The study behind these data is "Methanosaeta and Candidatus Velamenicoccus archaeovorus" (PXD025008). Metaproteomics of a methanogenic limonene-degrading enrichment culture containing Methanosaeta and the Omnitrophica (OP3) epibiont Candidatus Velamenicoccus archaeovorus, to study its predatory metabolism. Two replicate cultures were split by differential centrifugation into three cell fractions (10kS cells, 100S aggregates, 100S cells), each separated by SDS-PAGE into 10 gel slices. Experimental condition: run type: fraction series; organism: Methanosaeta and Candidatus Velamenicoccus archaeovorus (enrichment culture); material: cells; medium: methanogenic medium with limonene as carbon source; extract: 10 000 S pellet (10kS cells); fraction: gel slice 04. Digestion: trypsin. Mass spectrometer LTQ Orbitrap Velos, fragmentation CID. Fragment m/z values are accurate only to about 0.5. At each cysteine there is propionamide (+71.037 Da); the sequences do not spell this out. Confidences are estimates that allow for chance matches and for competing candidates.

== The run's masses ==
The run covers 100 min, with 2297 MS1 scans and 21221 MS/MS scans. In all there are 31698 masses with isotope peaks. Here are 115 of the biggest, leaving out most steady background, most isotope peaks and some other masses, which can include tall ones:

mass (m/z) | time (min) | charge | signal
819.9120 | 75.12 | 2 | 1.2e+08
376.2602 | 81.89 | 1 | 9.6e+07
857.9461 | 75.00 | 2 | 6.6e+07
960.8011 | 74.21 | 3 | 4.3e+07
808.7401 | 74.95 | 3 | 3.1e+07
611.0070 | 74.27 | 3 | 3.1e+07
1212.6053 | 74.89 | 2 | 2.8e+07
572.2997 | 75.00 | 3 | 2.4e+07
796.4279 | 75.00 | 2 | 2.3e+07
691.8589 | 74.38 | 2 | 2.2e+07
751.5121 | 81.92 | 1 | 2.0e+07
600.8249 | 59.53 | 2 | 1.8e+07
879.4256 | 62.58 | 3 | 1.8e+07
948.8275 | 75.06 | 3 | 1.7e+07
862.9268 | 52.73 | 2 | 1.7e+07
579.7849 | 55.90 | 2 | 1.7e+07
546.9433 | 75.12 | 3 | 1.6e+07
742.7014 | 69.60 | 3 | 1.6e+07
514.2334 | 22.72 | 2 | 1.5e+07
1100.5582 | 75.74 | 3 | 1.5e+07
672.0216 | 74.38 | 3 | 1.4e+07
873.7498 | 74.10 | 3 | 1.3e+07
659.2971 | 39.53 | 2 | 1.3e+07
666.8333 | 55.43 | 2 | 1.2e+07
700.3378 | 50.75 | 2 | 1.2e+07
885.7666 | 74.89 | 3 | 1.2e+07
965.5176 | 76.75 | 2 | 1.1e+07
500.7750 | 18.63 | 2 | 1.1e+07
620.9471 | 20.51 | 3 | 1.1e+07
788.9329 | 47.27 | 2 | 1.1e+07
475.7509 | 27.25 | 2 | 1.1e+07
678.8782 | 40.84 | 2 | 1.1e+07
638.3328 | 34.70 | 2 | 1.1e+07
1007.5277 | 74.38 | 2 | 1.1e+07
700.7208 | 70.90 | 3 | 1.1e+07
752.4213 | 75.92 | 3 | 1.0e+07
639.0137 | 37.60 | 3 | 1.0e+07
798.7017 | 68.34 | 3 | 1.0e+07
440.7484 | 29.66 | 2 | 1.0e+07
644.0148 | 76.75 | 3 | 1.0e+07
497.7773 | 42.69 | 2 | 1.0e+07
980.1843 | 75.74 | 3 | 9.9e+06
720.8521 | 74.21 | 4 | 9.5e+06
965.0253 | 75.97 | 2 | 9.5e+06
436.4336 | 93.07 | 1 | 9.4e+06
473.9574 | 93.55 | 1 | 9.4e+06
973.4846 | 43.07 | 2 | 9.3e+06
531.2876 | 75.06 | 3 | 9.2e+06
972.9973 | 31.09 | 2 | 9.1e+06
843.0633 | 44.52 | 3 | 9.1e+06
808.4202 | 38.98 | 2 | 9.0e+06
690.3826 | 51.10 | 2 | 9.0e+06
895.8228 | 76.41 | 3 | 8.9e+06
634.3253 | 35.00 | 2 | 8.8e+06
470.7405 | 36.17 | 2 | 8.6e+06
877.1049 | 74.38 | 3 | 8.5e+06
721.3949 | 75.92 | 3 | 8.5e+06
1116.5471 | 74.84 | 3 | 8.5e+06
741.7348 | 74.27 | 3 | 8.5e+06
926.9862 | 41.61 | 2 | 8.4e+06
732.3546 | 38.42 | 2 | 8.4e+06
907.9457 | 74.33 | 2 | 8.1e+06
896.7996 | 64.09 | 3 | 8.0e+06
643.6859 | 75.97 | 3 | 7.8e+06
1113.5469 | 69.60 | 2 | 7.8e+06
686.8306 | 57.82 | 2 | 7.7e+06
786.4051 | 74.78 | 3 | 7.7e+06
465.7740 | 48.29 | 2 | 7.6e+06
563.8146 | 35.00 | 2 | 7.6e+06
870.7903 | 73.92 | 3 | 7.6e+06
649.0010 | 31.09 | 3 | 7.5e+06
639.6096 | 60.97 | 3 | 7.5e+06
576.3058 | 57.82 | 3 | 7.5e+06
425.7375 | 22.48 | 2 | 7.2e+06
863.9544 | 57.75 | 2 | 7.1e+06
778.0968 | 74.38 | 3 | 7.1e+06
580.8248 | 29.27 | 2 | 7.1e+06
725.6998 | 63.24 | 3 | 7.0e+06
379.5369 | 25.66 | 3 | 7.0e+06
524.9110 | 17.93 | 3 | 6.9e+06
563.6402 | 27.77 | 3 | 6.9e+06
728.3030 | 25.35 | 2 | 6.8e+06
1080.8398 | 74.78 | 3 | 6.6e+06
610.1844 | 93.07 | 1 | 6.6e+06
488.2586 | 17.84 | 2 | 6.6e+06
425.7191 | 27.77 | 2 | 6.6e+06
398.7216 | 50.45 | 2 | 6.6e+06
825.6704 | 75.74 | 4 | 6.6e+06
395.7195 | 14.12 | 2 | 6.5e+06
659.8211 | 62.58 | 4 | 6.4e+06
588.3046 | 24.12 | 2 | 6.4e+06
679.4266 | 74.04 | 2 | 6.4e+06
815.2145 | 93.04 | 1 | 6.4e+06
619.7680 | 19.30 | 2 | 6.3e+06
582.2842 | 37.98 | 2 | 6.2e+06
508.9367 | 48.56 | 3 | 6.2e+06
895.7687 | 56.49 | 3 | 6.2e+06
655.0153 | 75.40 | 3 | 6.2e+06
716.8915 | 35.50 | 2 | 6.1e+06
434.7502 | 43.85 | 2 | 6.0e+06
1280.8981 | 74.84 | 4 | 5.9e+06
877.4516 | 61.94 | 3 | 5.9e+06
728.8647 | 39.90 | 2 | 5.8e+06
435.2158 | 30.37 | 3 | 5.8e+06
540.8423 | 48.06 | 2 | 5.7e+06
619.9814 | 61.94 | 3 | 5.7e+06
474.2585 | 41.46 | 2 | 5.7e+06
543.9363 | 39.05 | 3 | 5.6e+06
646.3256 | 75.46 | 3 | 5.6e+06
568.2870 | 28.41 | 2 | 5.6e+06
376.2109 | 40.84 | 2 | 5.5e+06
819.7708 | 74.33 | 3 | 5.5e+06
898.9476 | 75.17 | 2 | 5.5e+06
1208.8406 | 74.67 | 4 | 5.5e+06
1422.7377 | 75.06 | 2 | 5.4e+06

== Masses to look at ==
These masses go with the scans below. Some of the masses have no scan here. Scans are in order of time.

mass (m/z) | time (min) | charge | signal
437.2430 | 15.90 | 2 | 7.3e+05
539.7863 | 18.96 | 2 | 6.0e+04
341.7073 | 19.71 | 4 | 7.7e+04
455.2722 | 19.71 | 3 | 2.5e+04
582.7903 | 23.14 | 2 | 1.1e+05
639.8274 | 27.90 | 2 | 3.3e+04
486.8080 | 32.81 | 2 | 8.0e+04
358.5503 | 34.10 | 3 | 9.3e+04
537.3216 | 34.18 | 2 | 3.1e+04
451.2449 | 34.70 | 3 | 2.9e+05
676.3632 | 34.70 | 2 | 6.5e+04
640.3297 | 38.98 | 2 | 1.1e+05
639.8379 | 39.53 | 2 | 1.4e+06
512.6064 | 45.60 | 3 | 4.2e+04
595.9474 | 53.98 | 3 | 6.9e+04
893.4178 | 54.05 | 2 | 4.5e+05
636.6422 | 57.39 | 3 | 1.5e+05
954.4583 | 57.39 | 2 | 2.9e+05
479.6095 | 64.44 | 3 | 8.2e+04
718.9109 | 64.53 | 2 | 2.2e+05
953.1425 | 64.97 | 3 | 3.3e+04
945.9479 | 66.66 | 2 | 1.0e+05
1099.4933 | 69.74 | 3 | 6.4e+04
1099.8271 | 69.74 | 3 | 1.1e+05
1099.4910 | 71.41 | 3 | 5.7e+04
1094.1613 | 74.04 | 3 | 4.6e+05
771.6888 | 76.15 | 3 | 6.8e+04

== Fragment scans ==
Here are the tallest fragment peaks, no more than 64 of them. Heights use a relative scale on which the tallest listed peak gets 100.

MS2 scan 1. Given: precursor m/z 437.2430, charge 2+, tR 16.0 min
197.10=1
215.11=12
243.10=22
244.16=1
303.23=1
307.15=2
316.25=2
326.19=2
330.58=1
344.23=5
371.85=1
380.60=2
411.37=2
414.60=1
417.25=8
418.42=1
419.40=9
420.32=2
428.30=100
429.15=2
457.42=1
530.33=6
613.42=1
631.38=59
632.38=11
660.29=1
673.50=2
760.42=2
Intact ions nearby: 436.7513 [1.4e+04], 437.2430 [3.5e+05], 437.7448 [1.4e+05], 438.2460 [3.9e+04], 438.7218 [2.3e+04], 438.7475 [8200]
Proposed peptides:
- LETINQR - 99%
Fragment assignments: 215.11 [a2] | 243.10 [b2] | 303.23 [y2] | 307.15 [y5-18^2] | 326.19 [b3-18] | 344.23 [b3] | 417.25 [y3] | 418.42 [y3 iso1] | 428.30 [precursor-18^2] | 530.33 [y4] | 631.38 [y5] | 632.38 [y5 iso1] | 760.42 [y6]

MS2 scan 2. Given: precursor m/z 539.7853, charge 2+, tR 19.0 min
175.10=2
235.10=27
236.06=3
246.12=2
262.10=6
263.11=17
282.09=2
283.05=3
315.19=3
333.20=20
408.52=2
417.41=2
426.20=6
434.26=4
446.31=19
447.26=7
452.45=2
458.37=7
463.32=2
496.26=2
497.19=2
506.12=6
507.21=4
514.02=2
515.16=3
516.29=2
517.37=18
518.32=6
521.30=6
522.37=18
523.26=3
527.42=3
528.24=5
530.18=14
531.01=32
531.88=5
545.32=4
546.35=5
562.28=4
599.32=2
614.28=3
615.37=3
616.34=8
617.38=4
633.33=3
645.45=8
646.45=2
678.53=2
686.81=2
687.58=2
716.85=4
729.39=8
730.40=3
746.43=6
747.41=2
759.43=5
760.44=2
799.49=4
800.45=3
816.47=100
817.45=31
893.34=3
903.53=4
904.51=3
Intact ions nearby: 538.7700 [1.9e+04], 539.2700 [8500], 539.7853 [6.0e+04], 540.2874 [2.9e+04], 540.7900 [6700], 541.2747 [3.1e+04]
Proposed peptides:
- YVGNQAIASR - 99%
Fragment assignments: 175.10 [y1] | 235.10 [a2] | 262.10 [y2] | 263.11 [b2] | 315.19 [y3-18] | 333.20 [y3] | 434.26 [b4] | 446.31 [y4] | 447.26 [y4 iso1] | 458.37 [y9^2] | 517.37 [y5] | 518.32 [y5 iso1] | 531.01 [precursor-18^2] | 545.32 [b5-17] | 562.28 [b5] | 615.37 [b6-18] | 616.34 [b6-17] | 617.38 [b6-17 iso1] | 633.33 [b6] | 645.45 [y6] | 646.45 [y6 iso1] | 729.39 [b7-17] | 730.40 [b7-17 iso1] | 746.43 [b7] | 747.41 [b7 iso1] | 759.43 [y7] | 760.44 [y7 iso1] | 816.47 [y8] | 904.51 [b9]

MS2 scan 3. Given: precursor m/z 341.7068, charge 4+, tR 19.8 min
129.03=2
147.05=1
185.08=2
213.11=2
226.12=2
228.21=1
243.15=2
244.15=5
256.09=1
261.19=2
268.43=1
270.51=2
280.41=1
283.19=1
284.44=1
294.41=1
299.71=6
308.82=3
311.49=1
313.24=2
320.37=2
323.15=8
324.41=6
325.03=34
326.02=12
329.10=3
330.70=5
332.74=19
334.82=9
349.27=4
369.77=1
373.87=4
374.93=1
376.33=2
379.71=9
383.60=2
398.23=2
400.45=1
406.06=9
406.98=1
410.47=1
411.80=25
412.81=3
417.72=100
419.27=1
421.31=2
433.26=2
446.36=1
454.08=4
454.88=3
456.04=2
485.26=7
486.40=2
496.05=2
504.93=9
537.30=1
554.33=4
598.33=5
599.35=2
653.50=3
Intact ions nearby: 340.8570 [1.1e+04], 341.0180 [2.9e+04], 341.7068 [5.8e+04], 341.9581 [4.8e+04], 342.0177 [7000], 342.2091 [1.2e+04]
Proposed peptides:
- INKPTLVISHNK - 99%
Fragment assignments: 244.15 [y2-17] | 299.71 [y5^2] | 325.03 [b6-18^2] | 349.27 [y6^2] | 379.71 [y10^3] | 398.23 [y3] | 406.06 [y7^2] | 411.80 [y11-18^3] | 417.72 [y11^3] | 485.26 [y4] | 486.40 [y4 iso1] | 504.93 [y9^2] | 554.33 [b5] | 598.33 [y5] | 599.35 [y5 iso1]

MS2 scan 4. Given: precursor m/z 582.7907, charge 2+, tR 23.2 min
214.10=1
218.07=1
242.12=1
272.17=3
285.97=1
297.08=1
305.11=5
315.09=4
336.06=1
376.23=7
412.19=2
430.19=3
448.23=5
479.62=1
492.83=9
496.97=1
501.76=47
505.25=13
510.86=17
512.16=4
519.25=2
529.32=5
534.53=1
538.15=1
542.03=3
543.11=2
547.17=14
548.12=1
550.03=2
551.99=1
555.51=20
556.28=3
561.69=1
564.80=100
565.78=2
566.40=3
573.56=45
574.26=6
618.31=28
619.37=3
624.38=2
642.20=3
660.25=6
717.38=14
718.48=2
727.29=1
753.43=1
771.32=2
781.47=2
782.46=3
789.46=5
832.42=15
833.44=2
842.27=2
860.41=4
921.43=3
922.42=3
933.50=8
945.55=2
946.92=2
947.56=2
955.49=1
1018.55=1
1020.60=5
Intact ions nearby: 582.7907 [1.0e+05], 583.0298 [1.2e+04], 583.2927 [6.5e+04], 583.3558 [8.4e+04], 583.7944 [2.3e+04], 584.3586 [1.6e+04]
Proposed peptides:
- GSSTDVIEASAK - 99%
Fragment assignments: 315.09 [b4-18] | 376.23 [y4] | 430.19 [b5-18] | 448.23 [b5] | 501.76 [y10-18^2] | 505.25 [y5] | 510.86 [y10^2] | 529.32 [b6-18] | 547.17 [b6] | 548.12 [b6 iso1] | 573.56 [precursor-18^2] | 618.31 [y6] | 619.37 [y6 iso1] | 642.20 [b7-18] | 660.25 [b7] | 717.38 [y7] | 718.48 [y7 iso1] | 771.32 [b8-18] | 789.46 [b8] | 832.42 [y8] | 833.44 [y8 iso1] | 860.41 [b9] | 933.50 [y9] | 1020.60 [y10]

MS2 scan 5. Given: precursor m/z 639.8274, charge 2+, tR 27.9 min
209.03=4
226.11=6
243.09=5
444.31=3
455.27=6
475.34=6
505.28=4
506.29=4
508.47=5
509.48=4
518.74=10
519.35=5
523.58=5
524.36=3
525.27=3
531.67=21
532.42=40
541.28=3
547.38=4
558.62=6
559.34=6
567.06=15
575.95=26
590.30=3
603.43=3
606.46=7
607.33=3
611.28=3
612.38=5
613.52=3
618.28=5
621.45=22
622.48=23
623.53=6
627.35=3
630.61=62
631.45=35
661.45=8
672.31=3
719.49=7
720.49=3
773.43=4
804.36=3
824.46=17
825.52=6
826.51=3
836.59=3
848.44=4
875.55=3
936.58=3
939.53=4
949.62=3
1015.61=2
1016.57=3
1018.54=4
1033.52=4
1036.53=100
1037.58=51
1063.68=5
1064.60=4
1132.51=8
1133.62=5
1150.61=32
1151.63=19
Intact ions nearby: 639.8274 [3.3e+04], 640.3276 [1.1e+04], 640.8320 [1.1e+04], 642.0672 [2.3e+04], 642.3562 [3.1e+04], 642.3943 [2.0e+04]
Proposed peptides: none found

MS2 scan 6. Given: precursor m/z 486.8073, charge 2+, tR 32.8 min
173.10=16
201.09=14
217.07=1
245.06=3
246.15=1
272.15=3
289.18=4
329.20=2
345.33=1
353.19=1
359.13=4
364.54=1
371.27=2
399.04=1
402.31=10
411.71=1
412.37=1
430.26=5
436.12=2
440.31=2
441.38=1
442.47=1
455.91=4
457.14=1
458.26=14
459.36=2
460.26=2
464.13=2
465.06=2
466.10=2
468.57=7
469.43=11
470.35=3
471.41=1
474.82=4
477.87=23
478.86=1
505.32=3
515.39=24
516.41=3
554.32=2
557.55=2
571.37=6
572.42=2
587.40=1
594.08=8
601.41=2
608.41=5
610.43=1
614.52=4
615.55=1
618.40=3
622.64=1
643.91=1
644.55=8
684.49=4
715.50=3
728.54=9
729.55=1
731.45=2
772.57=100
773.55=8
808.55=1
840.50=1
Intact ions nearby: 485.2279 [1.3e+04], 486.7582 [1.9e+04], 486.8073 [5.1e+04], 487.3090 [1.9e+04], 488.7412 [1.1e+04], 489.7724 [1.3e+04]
Proposed peptides:
- TVGASVLVVK - 99%
Fragment assignments: 173.10 [a2] | 201.09 [b2] | 329.20 [b4] | 458.26 [y4] | 459.36 [y4 iso1] | 477.87 [precursor-18^2] | 515.39 [b6] | 516.41 [b6 iso1] | 557.55 [y5] | 644.55 [y6] | 715.50 [y7] | 772.57 [y8] | 773.55 [y8 iso1]

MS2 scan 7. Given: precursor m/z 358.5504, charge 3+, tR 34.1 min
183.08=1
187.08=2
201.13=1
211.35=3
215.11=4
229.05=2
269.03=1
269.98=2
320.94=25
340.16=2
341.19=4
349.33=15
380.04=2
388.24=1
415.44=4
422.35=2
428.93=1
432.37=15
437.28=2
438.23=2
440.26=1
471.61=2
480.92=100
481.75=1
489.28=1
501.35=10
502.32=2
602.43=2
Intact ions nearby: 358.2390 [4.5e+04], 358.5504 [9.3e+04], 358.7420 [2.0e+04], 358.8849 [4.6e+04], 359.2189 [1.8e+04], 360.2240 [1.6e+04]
Proposed peptides:
- IPGLAAEFKK - 90%
Fragment assignments: 320.94 [y9^3] | 432.37 [y8^2] | 480.92 [y9^2]

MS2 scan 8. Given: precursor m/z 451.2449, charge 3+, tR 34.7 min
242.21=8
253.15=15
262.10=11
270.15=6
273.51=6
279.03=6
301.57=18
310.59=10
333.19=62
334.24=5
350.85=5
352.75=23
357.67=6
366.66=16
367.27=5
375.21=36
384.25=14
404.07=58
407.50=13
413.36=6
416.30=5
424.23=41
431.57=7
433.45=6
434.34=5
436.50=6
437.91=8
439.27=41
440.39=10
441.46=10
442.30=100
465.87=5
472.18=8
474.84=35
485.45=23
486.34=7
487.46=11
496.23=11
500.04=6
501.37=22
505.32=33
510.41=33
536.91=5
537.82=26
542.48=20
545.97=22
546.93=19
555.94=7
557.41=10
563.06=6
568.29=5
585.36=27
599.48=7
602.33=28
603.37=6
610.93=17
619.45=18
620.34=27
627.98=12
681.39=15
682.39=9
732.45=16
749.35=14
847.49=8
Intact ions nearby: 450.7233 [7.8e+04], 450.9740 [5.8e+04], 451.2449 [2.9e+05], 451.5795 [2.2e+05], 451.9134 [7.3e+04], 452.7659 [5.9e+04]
Proposed peptides:
- IKETLFDTAASR - 99%
Fragment assignments: 242.21 [b2] | 253.15 [y5^2] | 262.10 [y2] | 310.59 [y6^2] | 333.19 [y3] | 366.66 [b6^2] | 384.25 [y7^2] | 404.07 [y4] | 424.23 [b7^2] | 474.84 [b8^2] | 501.37 [b9-18^2] | 505.32 [y5] | 510.41 [b9^2] | 545.97 [b10^2] | 555.94 [y10^2] | 557.41 [a5] | 568.29 [b5-17] | 585.36 [b5] | 602.33 [y6-18] | 603.37 [y6-18 iso1] | 610.93 [y11-18^2] | 620.34 [y6] | 732.45 [b6] | 847.49 [b7]

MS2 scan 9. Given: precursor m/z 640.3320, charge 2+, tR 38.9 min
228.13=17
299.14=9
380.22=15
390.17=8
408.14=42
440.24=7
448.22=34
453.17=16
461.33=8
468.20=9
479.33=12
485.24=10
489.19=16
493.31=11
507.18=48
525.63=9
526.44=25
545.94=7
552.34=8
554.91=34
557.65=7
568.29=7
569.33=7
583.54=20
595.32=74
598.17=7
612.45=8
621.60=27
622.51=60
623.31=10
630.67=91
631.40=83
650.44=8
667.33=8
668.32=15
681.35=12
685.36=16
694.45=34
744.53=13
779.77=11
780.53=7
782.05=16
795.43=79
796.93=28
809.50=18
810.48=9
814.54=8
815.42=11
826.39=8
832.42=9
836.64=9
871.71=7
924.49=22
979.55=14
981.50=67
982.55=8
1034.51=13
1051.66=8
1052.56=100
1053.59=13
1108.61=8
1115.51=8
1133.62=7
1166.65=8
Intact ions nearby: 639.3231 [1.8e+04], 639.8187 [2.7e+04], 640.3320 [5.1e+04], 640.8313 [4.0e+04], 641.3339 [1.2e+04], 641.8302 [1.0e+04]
Proposed peptides:
- INAGETVFN[+0.9840]SVK - 95%
Fragment assignments: 228.13 [b2] | 299.14 [b3] | 448.22 [y4] | 468.20 [b5-17] | 485.24 [b5] | 568.29 [b6-18] | 569.33 [b6-17] | 595.32 [y5] | 631.40 [precursor-18^2] | 667.33 [b7-18] | 668.32 [b7-17] | 685.36 [b7] | 694.45 [y6] | 795.43 [y7] | 815.42 [b8-17] | 832.42 [b8] | 924.49 [y8] | 981.50 [y9] | 982.55 [y9 iso1] | 1034.51 [b10] | 1052.56 [y10] | 1053.59 [y10 iso1] | 1115.51 [b11-18] | 1133.62 [b11] | 1166.65 [y11]

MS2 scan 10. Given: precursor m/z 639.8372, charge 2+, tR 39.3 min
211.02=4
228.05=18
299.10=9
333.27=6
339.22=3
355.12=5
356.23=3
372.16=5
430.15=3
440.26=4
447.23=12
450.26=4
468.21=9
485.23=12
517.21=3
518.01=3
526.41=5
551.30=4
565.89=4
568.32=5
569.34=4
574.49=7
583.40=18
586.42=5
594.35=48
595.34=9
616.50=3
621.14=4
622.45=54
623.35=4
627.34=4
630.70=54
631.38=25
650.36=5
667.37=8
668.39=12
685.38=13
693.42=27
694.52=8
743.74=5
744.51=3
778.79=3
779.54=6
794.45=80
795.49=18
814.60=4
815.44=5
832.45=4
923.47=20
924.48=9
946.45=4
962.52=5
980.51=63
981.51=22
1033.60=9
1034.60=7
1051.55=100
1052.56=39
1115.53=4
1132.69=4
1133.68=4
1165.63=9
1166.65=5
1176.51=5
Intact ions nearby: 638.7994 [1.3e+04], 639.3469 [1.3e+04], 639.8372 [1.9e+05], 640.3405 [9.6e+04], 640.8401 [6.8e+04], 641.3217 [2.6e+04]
Compared with scan 9, this peptide measures about 0.99 Da lighter. Recurring here: that scan's b2, b3, b5, b7 and b8.
Proposed peptides:
- INAGETVFNSVK - 99%
Fragment assignments: 211.02 [b2-17] | 228.05 [b2] | 299.10 [b3] | 333.27 [y3] | 339.22 [b4-17] | 356.23 [b4] | 430.15 [y4-17] | 447.23 [y4] | 468.21 [b5-17] | 485.23 [b5] | 526.41 [y10^2] | 568.32 [b6-18] | 583.40 [y11^2] | 586.42 [b6] | 594.35 [y5] | 595.34 [y5 iso1] | 630.70 [precursor-18^2] | 667.37 [b7-18] | 668.39 [b7-17] | 685.38 [b7] | 693.42 [y6] | 694.52 [y6 iso1] | 794.45 [y7] | 795.49 [y7 iso1] | 815.44 [b8-17] | 832.45 [b8] | 923.47 [y8] | 924.48 [y8 iso1] | 946.45 [b9] | 962.52 [y9-18] | 980.51 [y9] | 981.51 [y9 iso1] | 1033.60 [b10] | 1051.55 [y10] | 1052.56 [y10 iso1] | 1115.53 [b11-17] | 1132.69 [b11] | 1165.63 [y11] | 1166.65 [y11 iso1]

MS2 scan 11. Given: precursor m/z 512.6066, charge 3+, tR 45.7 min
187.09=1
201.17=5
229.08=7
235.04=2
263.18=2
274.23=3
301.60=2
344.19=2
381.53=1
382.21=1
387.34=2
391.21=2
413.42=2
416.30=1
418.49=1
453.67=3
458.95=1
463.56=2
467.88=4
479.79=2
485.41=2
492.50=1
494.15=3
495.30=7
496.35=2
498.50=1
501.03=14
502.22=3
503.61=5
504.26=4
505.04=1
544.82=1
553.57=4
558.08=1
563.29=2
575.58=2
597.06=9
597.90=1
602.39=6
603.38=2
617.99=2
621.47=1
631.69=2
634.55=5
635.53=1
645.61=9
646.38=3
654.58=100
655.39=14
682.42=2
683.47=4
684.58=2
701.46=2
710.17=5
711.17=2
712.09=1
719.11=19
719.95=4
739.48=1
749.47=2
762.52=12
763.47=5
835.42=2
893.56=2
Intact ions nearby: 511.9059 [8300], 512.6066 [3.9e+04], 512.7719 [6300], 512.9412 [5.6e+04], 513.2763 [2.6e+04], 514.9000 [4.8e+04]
Proposed peptides:
- VEDSFKEVTNIVR - 99%
Fragment assignments: 201.17 [a2] | 229.08 [b2] | 274.23 [y2] | 467.88 [b8^2] | 501.03 [y4] | 502.22 [y4 iso1] | 553.57 [y9^2] | 597.06 [y10^2] | 602.39 [y5] | 603.38 [y5 iso1] | 645.61 [y11-18^2] | 654.58 [y11^2] | 719.11 [y12^2]

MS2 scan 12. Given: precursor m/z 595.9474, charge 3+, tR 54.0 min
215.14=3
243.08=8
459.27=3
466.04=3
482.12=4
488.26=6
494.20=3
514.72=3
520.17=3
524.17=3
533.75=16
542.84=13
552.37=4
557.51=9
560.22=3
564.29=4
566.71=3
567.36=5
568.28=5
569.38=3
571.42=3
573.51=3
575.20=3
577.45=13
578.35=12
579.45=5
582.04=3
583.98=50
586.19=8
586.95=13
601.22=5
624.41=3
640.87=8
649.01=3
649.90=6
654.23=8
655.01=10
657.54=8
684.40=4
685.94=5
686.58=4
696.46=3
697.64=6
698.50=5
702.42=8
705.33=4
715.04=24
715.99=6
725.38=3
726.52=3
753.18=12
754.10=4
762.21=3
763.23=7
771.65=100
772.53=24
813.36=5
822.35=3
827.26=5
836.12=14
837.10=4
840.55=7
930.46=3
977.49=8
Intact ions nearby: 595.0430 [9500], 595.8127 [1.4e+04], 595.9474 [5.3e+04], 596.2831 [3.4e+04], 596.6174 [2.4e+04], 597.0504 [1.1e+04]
Proposed peptides:
- AADTEITPFDTGSFASR - 99%
Fragment assignments: 488.26 [b5] | 533.75 [y10-18^2] | 542.84 [y10^2] | 567.36 [y5] | 624.41 [y6] | 640.87 [y12-18^2] | 649.90 [y12^2] | 684.40 [b7-18] | 702.42 [b7] | 725.38 [y7] | 840.55 [y8]

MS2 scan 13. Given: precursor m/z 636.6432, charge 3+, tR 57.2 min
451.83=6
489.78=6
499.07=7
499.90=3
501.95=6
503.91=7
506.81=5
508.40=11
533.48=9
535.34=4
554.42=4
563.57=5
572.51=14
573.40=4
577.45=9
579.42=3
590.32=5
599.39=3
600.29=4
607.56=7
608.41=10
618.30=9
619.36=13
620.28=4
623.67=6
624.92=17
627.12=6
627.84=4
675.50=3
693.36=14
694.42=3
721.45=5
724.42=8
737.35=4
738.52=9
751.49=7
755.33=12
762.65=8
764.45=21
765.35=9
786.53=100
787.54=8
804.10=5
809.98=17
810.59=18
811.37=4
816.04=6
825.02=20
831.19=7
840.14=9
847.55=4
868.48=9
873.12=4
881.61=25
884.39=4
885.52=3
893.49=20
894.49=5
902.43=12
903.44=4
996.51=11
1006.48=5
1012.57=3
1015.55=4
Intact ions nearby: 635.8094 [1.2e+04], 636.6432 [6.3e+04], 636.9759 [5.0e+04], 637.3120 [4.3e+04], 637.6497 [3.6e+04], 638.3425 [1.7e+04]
Proposed peptides:
- QTPGDQGAFLEANDGFLK - 99%
Fragment assignments: 503.91 [y9^2] | 508.40 [b10^2] | 577.45 [y10^2] | 579.42 [y5] | 608.41 [b12^2] | 693.36 [y6] | 694.42 [y6 iso1] | 737.35 [b8-18] | 755.33 [b8] | 764.45 [y7] | 765.35 [y7 iso1] | 825.02 [b16^2] | 840.14 [y16^2] | 881.61 [b17^2 or y17-18^2] | 884.39 [b9-18] | 893.49 [y8] | 894.49 [y8 iso1] | 902.43 [b9] | 903.44 [b9 iso1] | 1006.48 [y9] | 1015.55 [b10]

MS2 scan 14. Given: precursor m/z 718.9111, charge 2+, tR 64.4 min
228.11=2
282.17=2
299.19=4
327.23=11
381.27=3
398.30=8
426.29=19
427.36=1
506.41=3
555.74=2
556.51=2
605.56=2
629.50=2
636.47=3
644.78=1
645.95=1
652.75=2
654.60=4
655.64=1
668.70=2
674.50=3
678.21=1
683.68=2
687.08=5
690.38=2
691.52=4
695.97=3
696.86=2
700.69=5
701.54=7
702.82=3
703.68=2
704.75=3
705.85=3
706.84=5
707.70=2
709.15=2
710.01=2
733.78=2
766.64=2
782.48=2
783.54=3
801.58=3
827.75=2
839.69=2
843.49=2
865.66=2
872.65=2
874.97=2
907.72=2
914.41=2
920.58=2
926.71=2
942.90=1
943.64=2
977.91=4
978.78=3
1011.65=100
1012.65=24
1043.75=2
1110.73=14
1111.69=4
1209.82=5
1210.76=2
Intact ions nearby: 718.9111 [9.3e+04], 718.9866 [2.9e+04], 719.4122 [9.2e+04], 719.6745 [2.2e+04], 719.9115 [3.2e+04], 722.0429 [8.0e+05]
Proposed peptides:
- AGVVVPLFSVYSAK - 99%
Fragment assignments: 228.11 [b3] | 327.23 [b4] | 398.30 [a5] | 426.29 [b5] | 427.36 [b5 iso1] | 605.56 [y11^2] | 801.58 [y7] | 1011.65 [y9] | 1012.65 [y9 iso1] | 1110.73 [y10] | 1111.69 [y10 iso1] | 1209.82 [y11] | 1210.76 [y11 iso1]

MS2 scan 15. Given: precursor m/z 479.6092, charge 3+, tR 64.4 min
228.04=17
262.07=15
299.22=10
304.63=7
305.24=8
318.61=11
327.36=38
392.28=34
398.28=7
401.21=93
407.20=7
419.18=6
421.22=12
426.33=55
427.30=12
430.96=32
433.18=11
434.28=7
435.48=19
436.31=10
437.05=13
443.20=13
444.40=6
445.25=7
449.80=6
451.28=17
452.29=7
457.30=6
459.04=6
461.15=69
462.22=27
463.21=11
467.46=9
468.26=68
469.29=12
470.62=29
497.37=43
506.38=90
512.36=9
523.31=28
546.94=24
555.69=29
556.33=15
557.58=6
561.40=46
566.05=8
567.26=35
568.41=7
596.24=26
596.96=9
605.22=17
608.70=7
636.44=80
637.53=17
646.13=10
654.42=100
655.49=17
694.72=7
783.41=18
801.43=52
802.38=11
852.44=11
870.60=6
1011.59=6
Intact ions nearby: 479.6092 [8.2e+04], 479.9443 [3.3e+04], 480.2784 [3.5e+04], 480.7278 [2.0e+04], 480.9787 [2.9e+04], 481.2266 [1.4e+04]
The same neutral mass as scan 14, at another charge and at about the same time. Recurring here: scan 14's b3, b4, b5, y7, y9 and y11^2.
Proposed peptides:
- AGVVVPLFSVYSAK - 99%
Fragment assignments: 228.04 [b3] | 299.22 [a4] | 305.24 [y3] | 327.36 [b4] | 392.28 [b8^2] | 398.28 [a5] | 401.21 [y7^2] | 426.33 [b5] | 427.30 [b5 iso1] | 451.28 [y4-17] | 452.29 [y4-17 iso1] | 468.26 [y4] | 469.29 [y4 iso1] | 506.38 [y9^2] | 523.31 [b6] | 546.94 [y10-18^2] | 555.69 [y10^2] | 567.26 [y5] | 568.41 [y5 iso1] | 605.22 [y11^2] | 636.44 [b7] | 637.53 [b7 iso1] | 646.13 [b13^2 or y12-18^2] | 654.42 [y6] | 655.49 [y6 iso1] | 783.41 [b8] | 801.43 [y7] | 802.38 [y7 iso1] | 870.60 [b9] | 1011.59 [y9]

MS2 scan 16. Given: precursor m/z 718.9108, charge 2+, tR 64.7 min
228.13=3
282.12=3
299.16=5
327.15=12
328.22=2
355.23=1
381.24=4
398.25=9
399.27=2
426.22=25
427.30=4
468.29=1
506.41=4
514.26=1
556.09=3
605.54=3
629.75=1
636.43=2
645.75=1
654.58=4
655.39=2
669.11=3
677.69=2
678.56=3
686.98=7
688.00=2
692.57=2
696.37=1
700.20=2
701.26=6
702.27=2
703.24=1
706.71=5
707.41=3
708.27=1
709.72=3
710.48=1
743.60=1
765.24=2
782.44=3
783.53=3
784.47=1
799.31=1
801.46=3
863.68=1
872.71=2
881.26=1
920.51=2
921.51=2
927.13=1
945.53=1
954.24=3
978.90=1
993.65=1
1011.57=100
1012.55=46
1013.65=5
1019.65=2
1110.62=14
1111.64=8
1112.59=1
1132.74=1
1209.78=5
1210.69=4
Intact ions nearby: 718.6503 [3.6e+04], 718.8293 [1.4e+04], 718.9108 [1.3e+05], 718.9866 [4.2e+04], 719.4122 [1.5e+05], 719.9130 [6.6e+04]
Same precursor as scan 14 and at about the same time. The peaks in common include scan 14's b3, b4, b5, y7, y9, y10, y11 and y11^2.
Proposed peptides:
- AGVVVPLFSVYSAK - 99%
Fragment assignments: 228.13 [b3] | 299.16 [a4] | 327.15 [b4] | 398.25 [a5] | 426.22 [b5] | 427.30 [b5 iso1] | 468.29 [y4] | 605.54 [y11^2] | 783.53 [b8] | 801.46 [y7] | 1011.57 [y9] | 1012.55 [y9 iso1] | 1110.62 [y10] | 1111.64 [y10 iso1] | 1209.78 [y11] | 1210.69 [y11 iso1]

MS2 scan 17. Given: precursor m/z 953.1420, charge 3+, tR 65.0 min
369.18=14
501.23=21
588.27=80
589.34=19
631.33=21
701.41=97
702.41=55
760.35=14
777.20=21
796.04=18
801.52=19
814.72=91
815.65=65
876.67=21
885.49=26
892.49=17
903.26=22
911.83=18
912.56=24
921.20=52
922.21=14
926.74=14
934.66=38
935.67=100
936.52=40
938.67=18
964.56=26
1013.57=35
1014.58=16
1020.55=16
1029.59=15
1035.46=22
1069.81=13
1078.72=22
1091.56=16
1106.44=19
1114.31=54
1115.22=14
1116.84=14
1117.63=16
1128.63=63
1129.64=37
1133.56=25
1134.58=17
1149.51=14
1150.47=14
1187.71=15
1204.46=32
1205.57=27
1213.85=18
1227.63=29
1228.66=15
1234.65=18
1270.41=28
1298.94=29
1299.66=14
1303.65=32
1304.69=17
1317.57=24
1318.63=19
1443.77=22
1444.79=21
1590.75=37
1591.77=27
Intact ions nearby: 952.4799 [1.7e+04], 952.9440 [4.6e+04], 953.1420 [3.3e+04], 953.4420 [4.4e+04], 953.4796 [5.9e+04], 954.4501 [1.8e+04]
Proposed peptides:
- QLWVQPSSHDSGTSLGAAAYVAAQLGDK - 90%
Fragment assignments: 631.33 [y6] | 801.52 [y8] | 876.67 [b17^2] | 911.83 [b18^2] | 938.67 [b19-18^2] | 964.56 [y9] | 1035.46 [y10] | 1078.72 [b21^2] | 1106.44 [y11] | 1114.31 [b22^2] | 1149.51 [b23^2] | 1213.85 [b24^2] | 1234.65 [y13] | 1270.41 [b25^2] | 1298.94 [b26^2] | 1299.66 [y26-18^2]

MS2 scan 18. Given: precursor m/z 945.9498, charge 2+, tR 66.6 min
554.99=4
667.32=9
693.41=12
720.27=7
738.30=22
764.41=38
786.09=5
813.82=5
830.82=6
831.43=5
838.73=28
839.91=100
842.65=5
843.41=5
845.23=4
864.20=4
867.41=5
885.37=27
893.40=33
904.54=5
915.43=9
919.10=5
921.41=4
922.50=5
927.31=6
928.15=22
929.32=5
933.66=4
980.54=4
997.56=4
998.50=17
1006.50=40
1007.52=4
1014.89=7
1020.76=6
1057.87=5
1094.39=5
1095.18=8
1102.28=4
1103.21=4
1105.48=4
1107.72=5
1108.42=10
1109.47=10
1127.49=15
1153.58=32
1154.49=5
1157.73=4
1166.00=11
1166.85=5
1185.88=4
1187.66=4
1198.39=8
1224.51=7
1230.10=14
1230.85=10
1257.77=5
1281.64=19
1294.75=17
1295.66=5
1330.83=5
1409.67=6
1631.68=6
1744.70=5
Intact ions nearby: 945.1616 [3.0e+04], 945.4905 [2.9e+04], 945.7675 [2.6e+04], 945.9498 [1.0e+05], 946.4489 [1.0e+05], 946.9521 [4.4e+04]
Against scan 13, this peptide measures about 17.02 Da lighter. Recurring here: that scan's y6, y7, y8, y9 and y16^2. Shifted by that mass: scan 13's b8 to 738.30, b9 to 885.37, b10 to 998.50.
Proposed peptides:
- [-17.0265]-QTPGDQGAFLEANDGFLK - 99%
Fragment assignments: 667.32 [b7] | 693.41 [y6] | 720.27 [b8-18] | 738.30 [b8] | 764.41 [y7] | 839.91 [y16^2] | 867.41 [b9-18] | 885.37 [b9] | 893.40 [y8] | 980.54 [b10-18] | 998.50 [b10] | 1006.50 [y9] | 1007.52 [y9 iso1] | 1127.49 [b11] | 1153.58 [y10] | 1154.49 [y10 iso1] | 1198.39 [b12] | 1281.64 [y12] | 1631.68 [b16] | 1744.70 [b17]

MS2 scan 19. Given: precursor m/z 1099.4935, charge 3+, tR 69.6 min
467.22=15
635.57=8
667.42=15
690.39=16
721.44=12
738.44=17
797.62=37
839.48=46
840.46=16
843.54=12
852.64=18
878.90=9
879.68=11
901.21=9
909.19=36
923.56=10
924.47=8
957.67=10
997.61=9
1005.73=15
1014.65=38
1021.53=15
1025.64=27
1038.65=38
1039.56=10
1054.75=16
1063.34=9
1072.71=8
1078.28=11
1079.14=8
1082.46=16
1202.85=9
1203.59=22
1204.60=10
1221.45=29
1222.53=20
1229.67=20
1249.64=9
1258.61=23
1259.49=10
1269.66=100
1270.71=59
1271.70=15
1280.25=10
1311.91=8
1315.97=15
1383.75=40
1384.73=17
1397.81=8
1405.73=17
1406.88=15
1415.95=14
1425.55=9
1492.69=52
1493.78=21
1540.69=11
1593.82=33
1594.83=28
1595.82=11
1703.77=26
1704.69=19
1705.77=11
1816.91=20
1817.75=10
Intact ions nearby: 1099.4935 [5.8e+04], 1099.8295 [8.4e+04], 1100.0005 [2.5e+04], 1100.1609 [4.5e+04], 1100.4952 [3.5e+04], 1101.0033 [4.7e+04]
Proposed peptides:
- YAHSESSQMTVGM[+15.9949]DYPLNPFWTASIYER - 95%
Fragment assignments: 467.22 [y3] | 635.57 [y10^2] | 667.42 [y5] | 721.44 [y6-17] | 738.44 [y6] | 797.62 [y13^2] | 839.48 [y7] | 840.46 [y7 iso1] | 843.54 [b15-18^2] | 852.64 [b15^2] | 878.90 [y14^2] | 901.21 [b16^2] | 957.67 [b17^2] | 1014.65 [b18^2] | 1021.53 [b9 or y26^3] | 1025.64 [y8] | 1038.65 [y17^2] | 1063.34 [b19^2] | 1203.59 [b11-18] | 1204.60 [b11-18 iso1] | 1229.67 [b21^2] | 1269.66 [y10] | 1270.71 [y10 iso1] | 1280.25 [b22^2] | 1311.91 [y22^2] | 1315.97 [b23^2] | 1383.75 [y11] | 1384.73 [y11 iso1] | 1415.95 [b25^2] | 1425.55 [b13] | 1540.69 [b14] | 1593.82 [y13] | 1594.83 [y13 iso1] | 1703.77 [b15] | 1704.69 [b15 iso1]

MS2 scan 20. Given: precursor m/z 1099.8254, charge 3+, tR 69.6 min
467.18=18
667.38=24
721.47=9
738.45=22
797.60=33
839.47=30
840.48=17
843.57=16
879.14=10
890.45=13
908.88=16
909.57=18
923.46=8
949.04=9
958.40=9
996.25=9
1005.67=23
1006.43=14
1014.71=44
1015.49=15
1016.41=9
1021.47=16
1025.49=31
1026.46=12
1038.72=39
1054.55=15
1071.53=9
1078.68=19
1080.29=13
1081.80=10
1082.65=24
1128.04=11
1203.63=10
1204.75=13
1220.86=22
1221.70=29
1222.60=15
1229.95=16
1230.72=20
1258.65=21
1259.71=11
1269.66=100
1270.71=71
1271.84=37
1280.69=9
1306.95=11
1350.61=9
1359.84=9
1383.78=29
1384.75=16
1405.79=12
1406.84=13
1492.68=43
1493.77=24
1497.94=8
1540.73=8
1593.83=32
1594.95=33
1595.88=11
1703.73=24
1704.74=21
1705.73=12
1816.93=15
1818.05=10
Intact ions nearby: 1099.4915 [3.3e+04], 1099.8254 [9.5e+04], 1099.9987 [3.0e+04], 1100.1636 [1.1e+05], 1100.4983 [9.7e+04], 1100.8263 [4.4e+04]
Relative to scan 19, the neutral mass is about 1.00 Da heavier. The peaks in common include scan 19's b22^2, y3, y5, y6, y7, y8, y10 and y17^2.
Proposed peptides:
- YAHSESSQMTVGM[+15.9949]DYPLN[+0.9840]PFWTASIYER - 70%
- YAHSESSQMTVGM[+15.9949]DYPLNPFWTASIYER via the M+1 peak - 10%
The extra dalton could be deamidation or an isotope peak.
Fragment assignments for the first candidate: 467.18 [y3] | 667.38 [y5] | 738.45 [y6] | 839.47 [y7] | 840.48 [y7 iso1] | 843.57 [b15-18^2] | 890.45 [b8] | 1014.71 [b18^2] | 1021.47 [b9] | 1025.49 [y8] | 1026.46 [y8 iso1] | 1038.72 [y17^2] | 1054.55 [b19-18^2] | 1128.04 [b20-18^2] | 1203.63 [b11-18] | 1204.75 [y20^2] | 1229.95 [b21^2] | 1269.66 [y10] | 1270.71 [y10 iso1] | 1280.69 [b22^2] | 1350.61 [b24-18^2] | 1359.84 [b24^2] | 1497.94 [b26^2] | 1540.73 [b14] | 1703.73 [b15] | 1704.74 [b15 iso1]

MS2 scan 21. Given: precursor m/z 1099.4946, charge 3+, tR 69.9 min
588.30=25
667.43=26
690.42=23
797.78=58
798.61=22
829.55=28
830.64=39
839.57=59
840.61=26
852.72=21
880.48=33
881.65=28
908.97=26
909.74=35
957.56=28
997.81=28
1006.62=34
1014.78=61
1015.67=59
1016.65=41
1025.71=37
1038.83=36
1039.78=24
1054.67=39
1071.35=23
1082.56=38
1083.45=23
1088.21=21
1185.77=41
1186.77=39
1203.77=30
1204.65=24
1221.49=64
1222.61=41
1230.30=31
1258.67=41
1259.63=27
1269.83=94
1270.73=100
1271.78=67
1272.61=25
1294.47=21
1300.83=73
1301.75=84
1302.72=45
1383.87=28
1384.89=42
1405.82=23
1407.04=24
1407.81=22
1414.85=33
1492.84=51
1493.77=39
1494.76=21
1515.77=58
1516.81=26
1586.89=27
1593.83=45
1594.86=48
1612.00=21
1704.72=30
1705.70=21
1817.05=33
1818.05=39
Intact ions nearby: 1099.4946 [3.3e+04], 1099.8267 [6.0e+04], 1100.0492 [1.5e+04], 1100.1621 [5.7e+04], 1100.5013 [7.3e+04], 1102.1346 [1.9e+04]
Same precursor as scan 19 and at about the same time. Shared peaks include that scan's b18^2, y5, y7, y8, y10, y11, y13 and y17^2.
Proposed peptides:
- YAHSESSQMTVGM[+15.9949]DYPLNPFWTASIYER - 75%
- YAHSESSQM[+15.9949]TVGMDYPLNPFWTASIYER - 15%
The fragments leave the site open.
Fragment assignments for the first candidate: 588.30 [b5] | 667.43 [y5] | 839.57 [y7] | 840.61 [y7 iso1] | 852.72 [b15^2] | 957.56 [b17^2] | 1014.78 [b18^2] | 1025.71 [y8] | 1038.83 [y17^2] | 1088.21 [y18^2] | 1221.49 [b11] | 1222.61 [b11 iso1] | 1269.83 [y10] | 1383.87 [y11] | 1407.04 [b25-18^2 or b25-17^2] | 1593.83 [y13] | 1594.86 [y13 iso1]

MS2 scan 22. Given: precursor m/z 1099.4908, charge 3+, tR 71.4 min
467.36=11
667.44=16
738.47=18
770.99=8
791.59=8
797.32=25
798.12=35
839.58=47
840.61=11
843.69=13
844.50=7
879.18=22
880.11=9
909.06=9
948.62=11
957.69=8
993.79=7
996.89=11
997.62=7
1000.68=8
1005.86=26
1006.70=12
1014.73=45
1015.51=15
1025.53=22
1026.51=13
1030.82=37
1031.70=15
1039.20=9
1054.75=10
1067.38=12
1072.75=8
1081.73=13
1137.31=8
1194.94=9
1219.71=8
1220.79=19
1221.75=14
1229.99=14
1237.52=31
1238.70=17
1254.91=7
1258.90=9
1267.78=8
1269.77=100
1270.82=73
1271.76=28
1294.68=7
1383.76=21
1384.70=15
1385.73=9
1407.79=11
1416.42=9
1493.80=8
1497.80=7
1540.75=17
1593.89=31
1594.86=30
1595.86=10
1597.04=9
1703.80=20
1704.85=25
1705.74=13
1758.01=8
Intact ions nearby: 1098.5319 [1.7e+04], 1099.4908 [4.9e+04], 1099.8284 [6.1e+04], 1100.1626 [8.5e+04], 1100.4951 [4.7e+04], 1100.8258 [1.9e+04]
The same precursor as scan 19, but 2 min later. A modification may sit on another residue here, which would move the fragments between the two sites. Recurring here: scan 19's y5, y6, y7, y8, y10, y11, y13 and y14^2.
Proposed peptides:
- YAHSESSQM[+15.9949]TVGMDYPLNPFWTASIYER - 85%
Fragment assignments: 467.36 [y3] | 667.44 [y5] | 738.47 [y6] | 770.99 [b14^2] | 839.58 [y7] | 840.61 [y7 iso1] | 879.18 [y14^2] | 948.62 [b17-18^2] | 957.69 [b17^2] | 993.79 [y16-17^2] | 1014.73 [b18^2] | 1025.53 [y8] | 1026.51 [y8 iso1] | 1030.82 [y17^2] | 1220.79 [b21-18^2] | 1229.99 [b21^2] | 1237.52 [b11] | 1238.70 [b11 iso1] | 1269.77 [y10] | 1270.82 [y10 iso1] | 1294.68 [b12] | 1383.76 [y11] | 1384.70 [y11 iso1] | 1540.75 [b14] | 1593.89 [y13] | 1594.86 [y13 iso1] | 1703.80 [b15] | 1704.85 [b15 iso1]

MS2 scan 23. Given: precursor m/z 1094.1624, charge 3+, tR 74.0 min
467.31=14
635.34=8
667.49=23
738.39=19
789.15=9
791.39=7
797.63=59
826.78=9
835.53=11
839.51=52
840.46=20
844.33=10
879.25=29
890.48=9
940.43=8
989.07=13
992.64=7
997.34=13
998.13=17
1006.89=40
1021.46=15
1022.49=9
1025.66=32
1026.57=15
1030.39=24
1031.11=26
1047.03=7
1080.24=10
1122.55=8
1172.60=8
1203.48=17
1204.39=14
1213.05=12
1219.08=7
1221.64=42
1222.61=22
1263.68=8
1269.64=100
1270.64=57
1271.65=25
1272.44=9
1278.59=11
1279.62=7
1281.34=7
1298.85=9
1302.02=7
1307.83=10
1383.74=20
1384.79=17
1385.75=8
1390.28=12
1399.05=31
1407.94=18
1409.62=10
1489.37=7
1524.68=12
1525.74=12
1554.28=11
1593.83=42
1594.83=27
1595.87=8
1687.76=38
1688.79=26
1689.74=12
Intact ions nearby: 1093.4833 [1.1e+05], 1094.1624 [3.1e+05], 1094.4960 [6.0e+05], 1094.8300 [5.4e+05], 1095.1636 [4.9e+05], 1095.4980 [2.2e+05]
Compared with scan 22, this peptide measures about 15.99 Da lighter. The peaks in common include that scan's y5, y6, y7, y8, y10, y11, y13 and y14^2. Moved by the same mass, divided by the ion's charge: that scan's b12 to 1278.59, b14 to 1524.68, b15 to 1687.76, b18^2 to 1006.89.
Proposed peptides:
- YAHSESSQMTVGMDYPLNPFWTASIYER - 99%
Fragment assignments: 467.31 [y3] | 635.34 [y10^2] | 667.49 [y5] | 738.39 [y6] | 797.63 [y13^2] | 835.53 [b15-18^2] | 839.51 [y7] | 840.46 [y7 iso1] | 844.33 [b15^2] | 879.25 [y14^2] | 890.48 [b8] | 940.43 [b17-18^2] | 1006.89 [b18^2] | 1021.46 [b9] | 1022.49 [b9 iso1] | 1025.66 [y8] | 1026.57 [y8 iso1] | 1080.24 [y18^2] | 1122.55 [b10] | 1172.60 [y9] | 1221.64 [b11 or b21^2] | 1269.64 [y10] | 1270.64 [y10 iso1] | 1278.59 [b12] | 1279.62 [b12 iso1] | 1298.85 [b23-18^2] | 1307.83 [b23^2] | 1383.74 [y11] | 1384.79 [y11 iso1] | 1407.94 [b25^2] | 1409.62 [b13] | 1489.37 [b26^2] | 1524.68 [b14] | 1525.74 [b14 iso1] | 1593.83 [y13] | 1594.83 [y13 iso1] | 1687.76 [b15] | 1688.79 [b15 iso1]

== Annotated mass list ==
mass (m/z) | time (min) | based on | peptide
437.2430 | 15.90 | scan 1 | LETINQR
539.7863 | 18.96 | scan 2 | YVGNQAIASR
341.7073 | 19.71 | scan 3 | INKPTLVISHNK
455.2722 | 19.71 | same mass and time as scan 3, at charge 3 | INKPTLVISHNK
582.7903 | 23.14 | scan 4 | GSSTDVIEASAK
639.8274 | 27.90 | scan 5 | unassigned
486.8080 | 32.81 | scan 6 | TVGASVLVVK
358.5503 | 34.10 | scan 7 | IPGLAAEFKK
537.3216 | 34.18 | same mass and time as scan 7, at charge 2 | IPGLAAEFKK
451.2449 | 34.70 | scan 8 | IKETLFDTAASR
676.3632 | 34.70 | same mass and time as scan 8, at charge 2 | IKETLFDTAASR
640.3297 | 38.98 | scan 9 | INAGETVFN[+0.9840]SVK
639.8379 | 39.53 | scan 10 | INAGETVFNSVK
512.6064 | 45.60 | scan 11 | VEDSFKEVTNIVR
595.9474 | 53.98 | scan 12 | AADTEITPFDTGSFASR
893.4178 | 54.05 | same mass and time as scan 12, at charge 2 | AADTEITPFDTGSFASR
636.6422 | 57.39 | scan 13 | QTPGDQGAFLEANDGFLK
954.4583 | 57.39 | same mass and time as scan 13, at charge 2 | QTPGDQGAFLEANDGFLK
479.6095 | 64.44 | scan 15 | AGVVVPLFSVYSAK
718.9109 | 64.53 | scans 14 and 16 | AGVVVPLFSVYSAK
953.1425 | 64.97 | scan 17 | QLWVQPSSHDSGTSLGAAAYVAAQLGDK
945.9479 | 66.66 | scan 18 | [-17.0265]-QTPGDQGAFLEANDGFLK
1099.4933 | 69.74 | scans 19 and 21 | YAHSESSQMTVGM[+15.9949]DYPLNPFWTASIYER
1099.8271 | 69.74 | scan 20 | YAHSESSQMTVGM[+15.9949]DYPLN[+0.9840]PFWTASIYER (uncertain)
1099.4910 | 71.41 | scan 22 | YAHSESSQM[+15.9949]TVGMDYPLNPFWTASIYER
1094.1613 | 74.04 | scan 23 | YAHSESSQMTVGMDYPLNPFWTASIYER
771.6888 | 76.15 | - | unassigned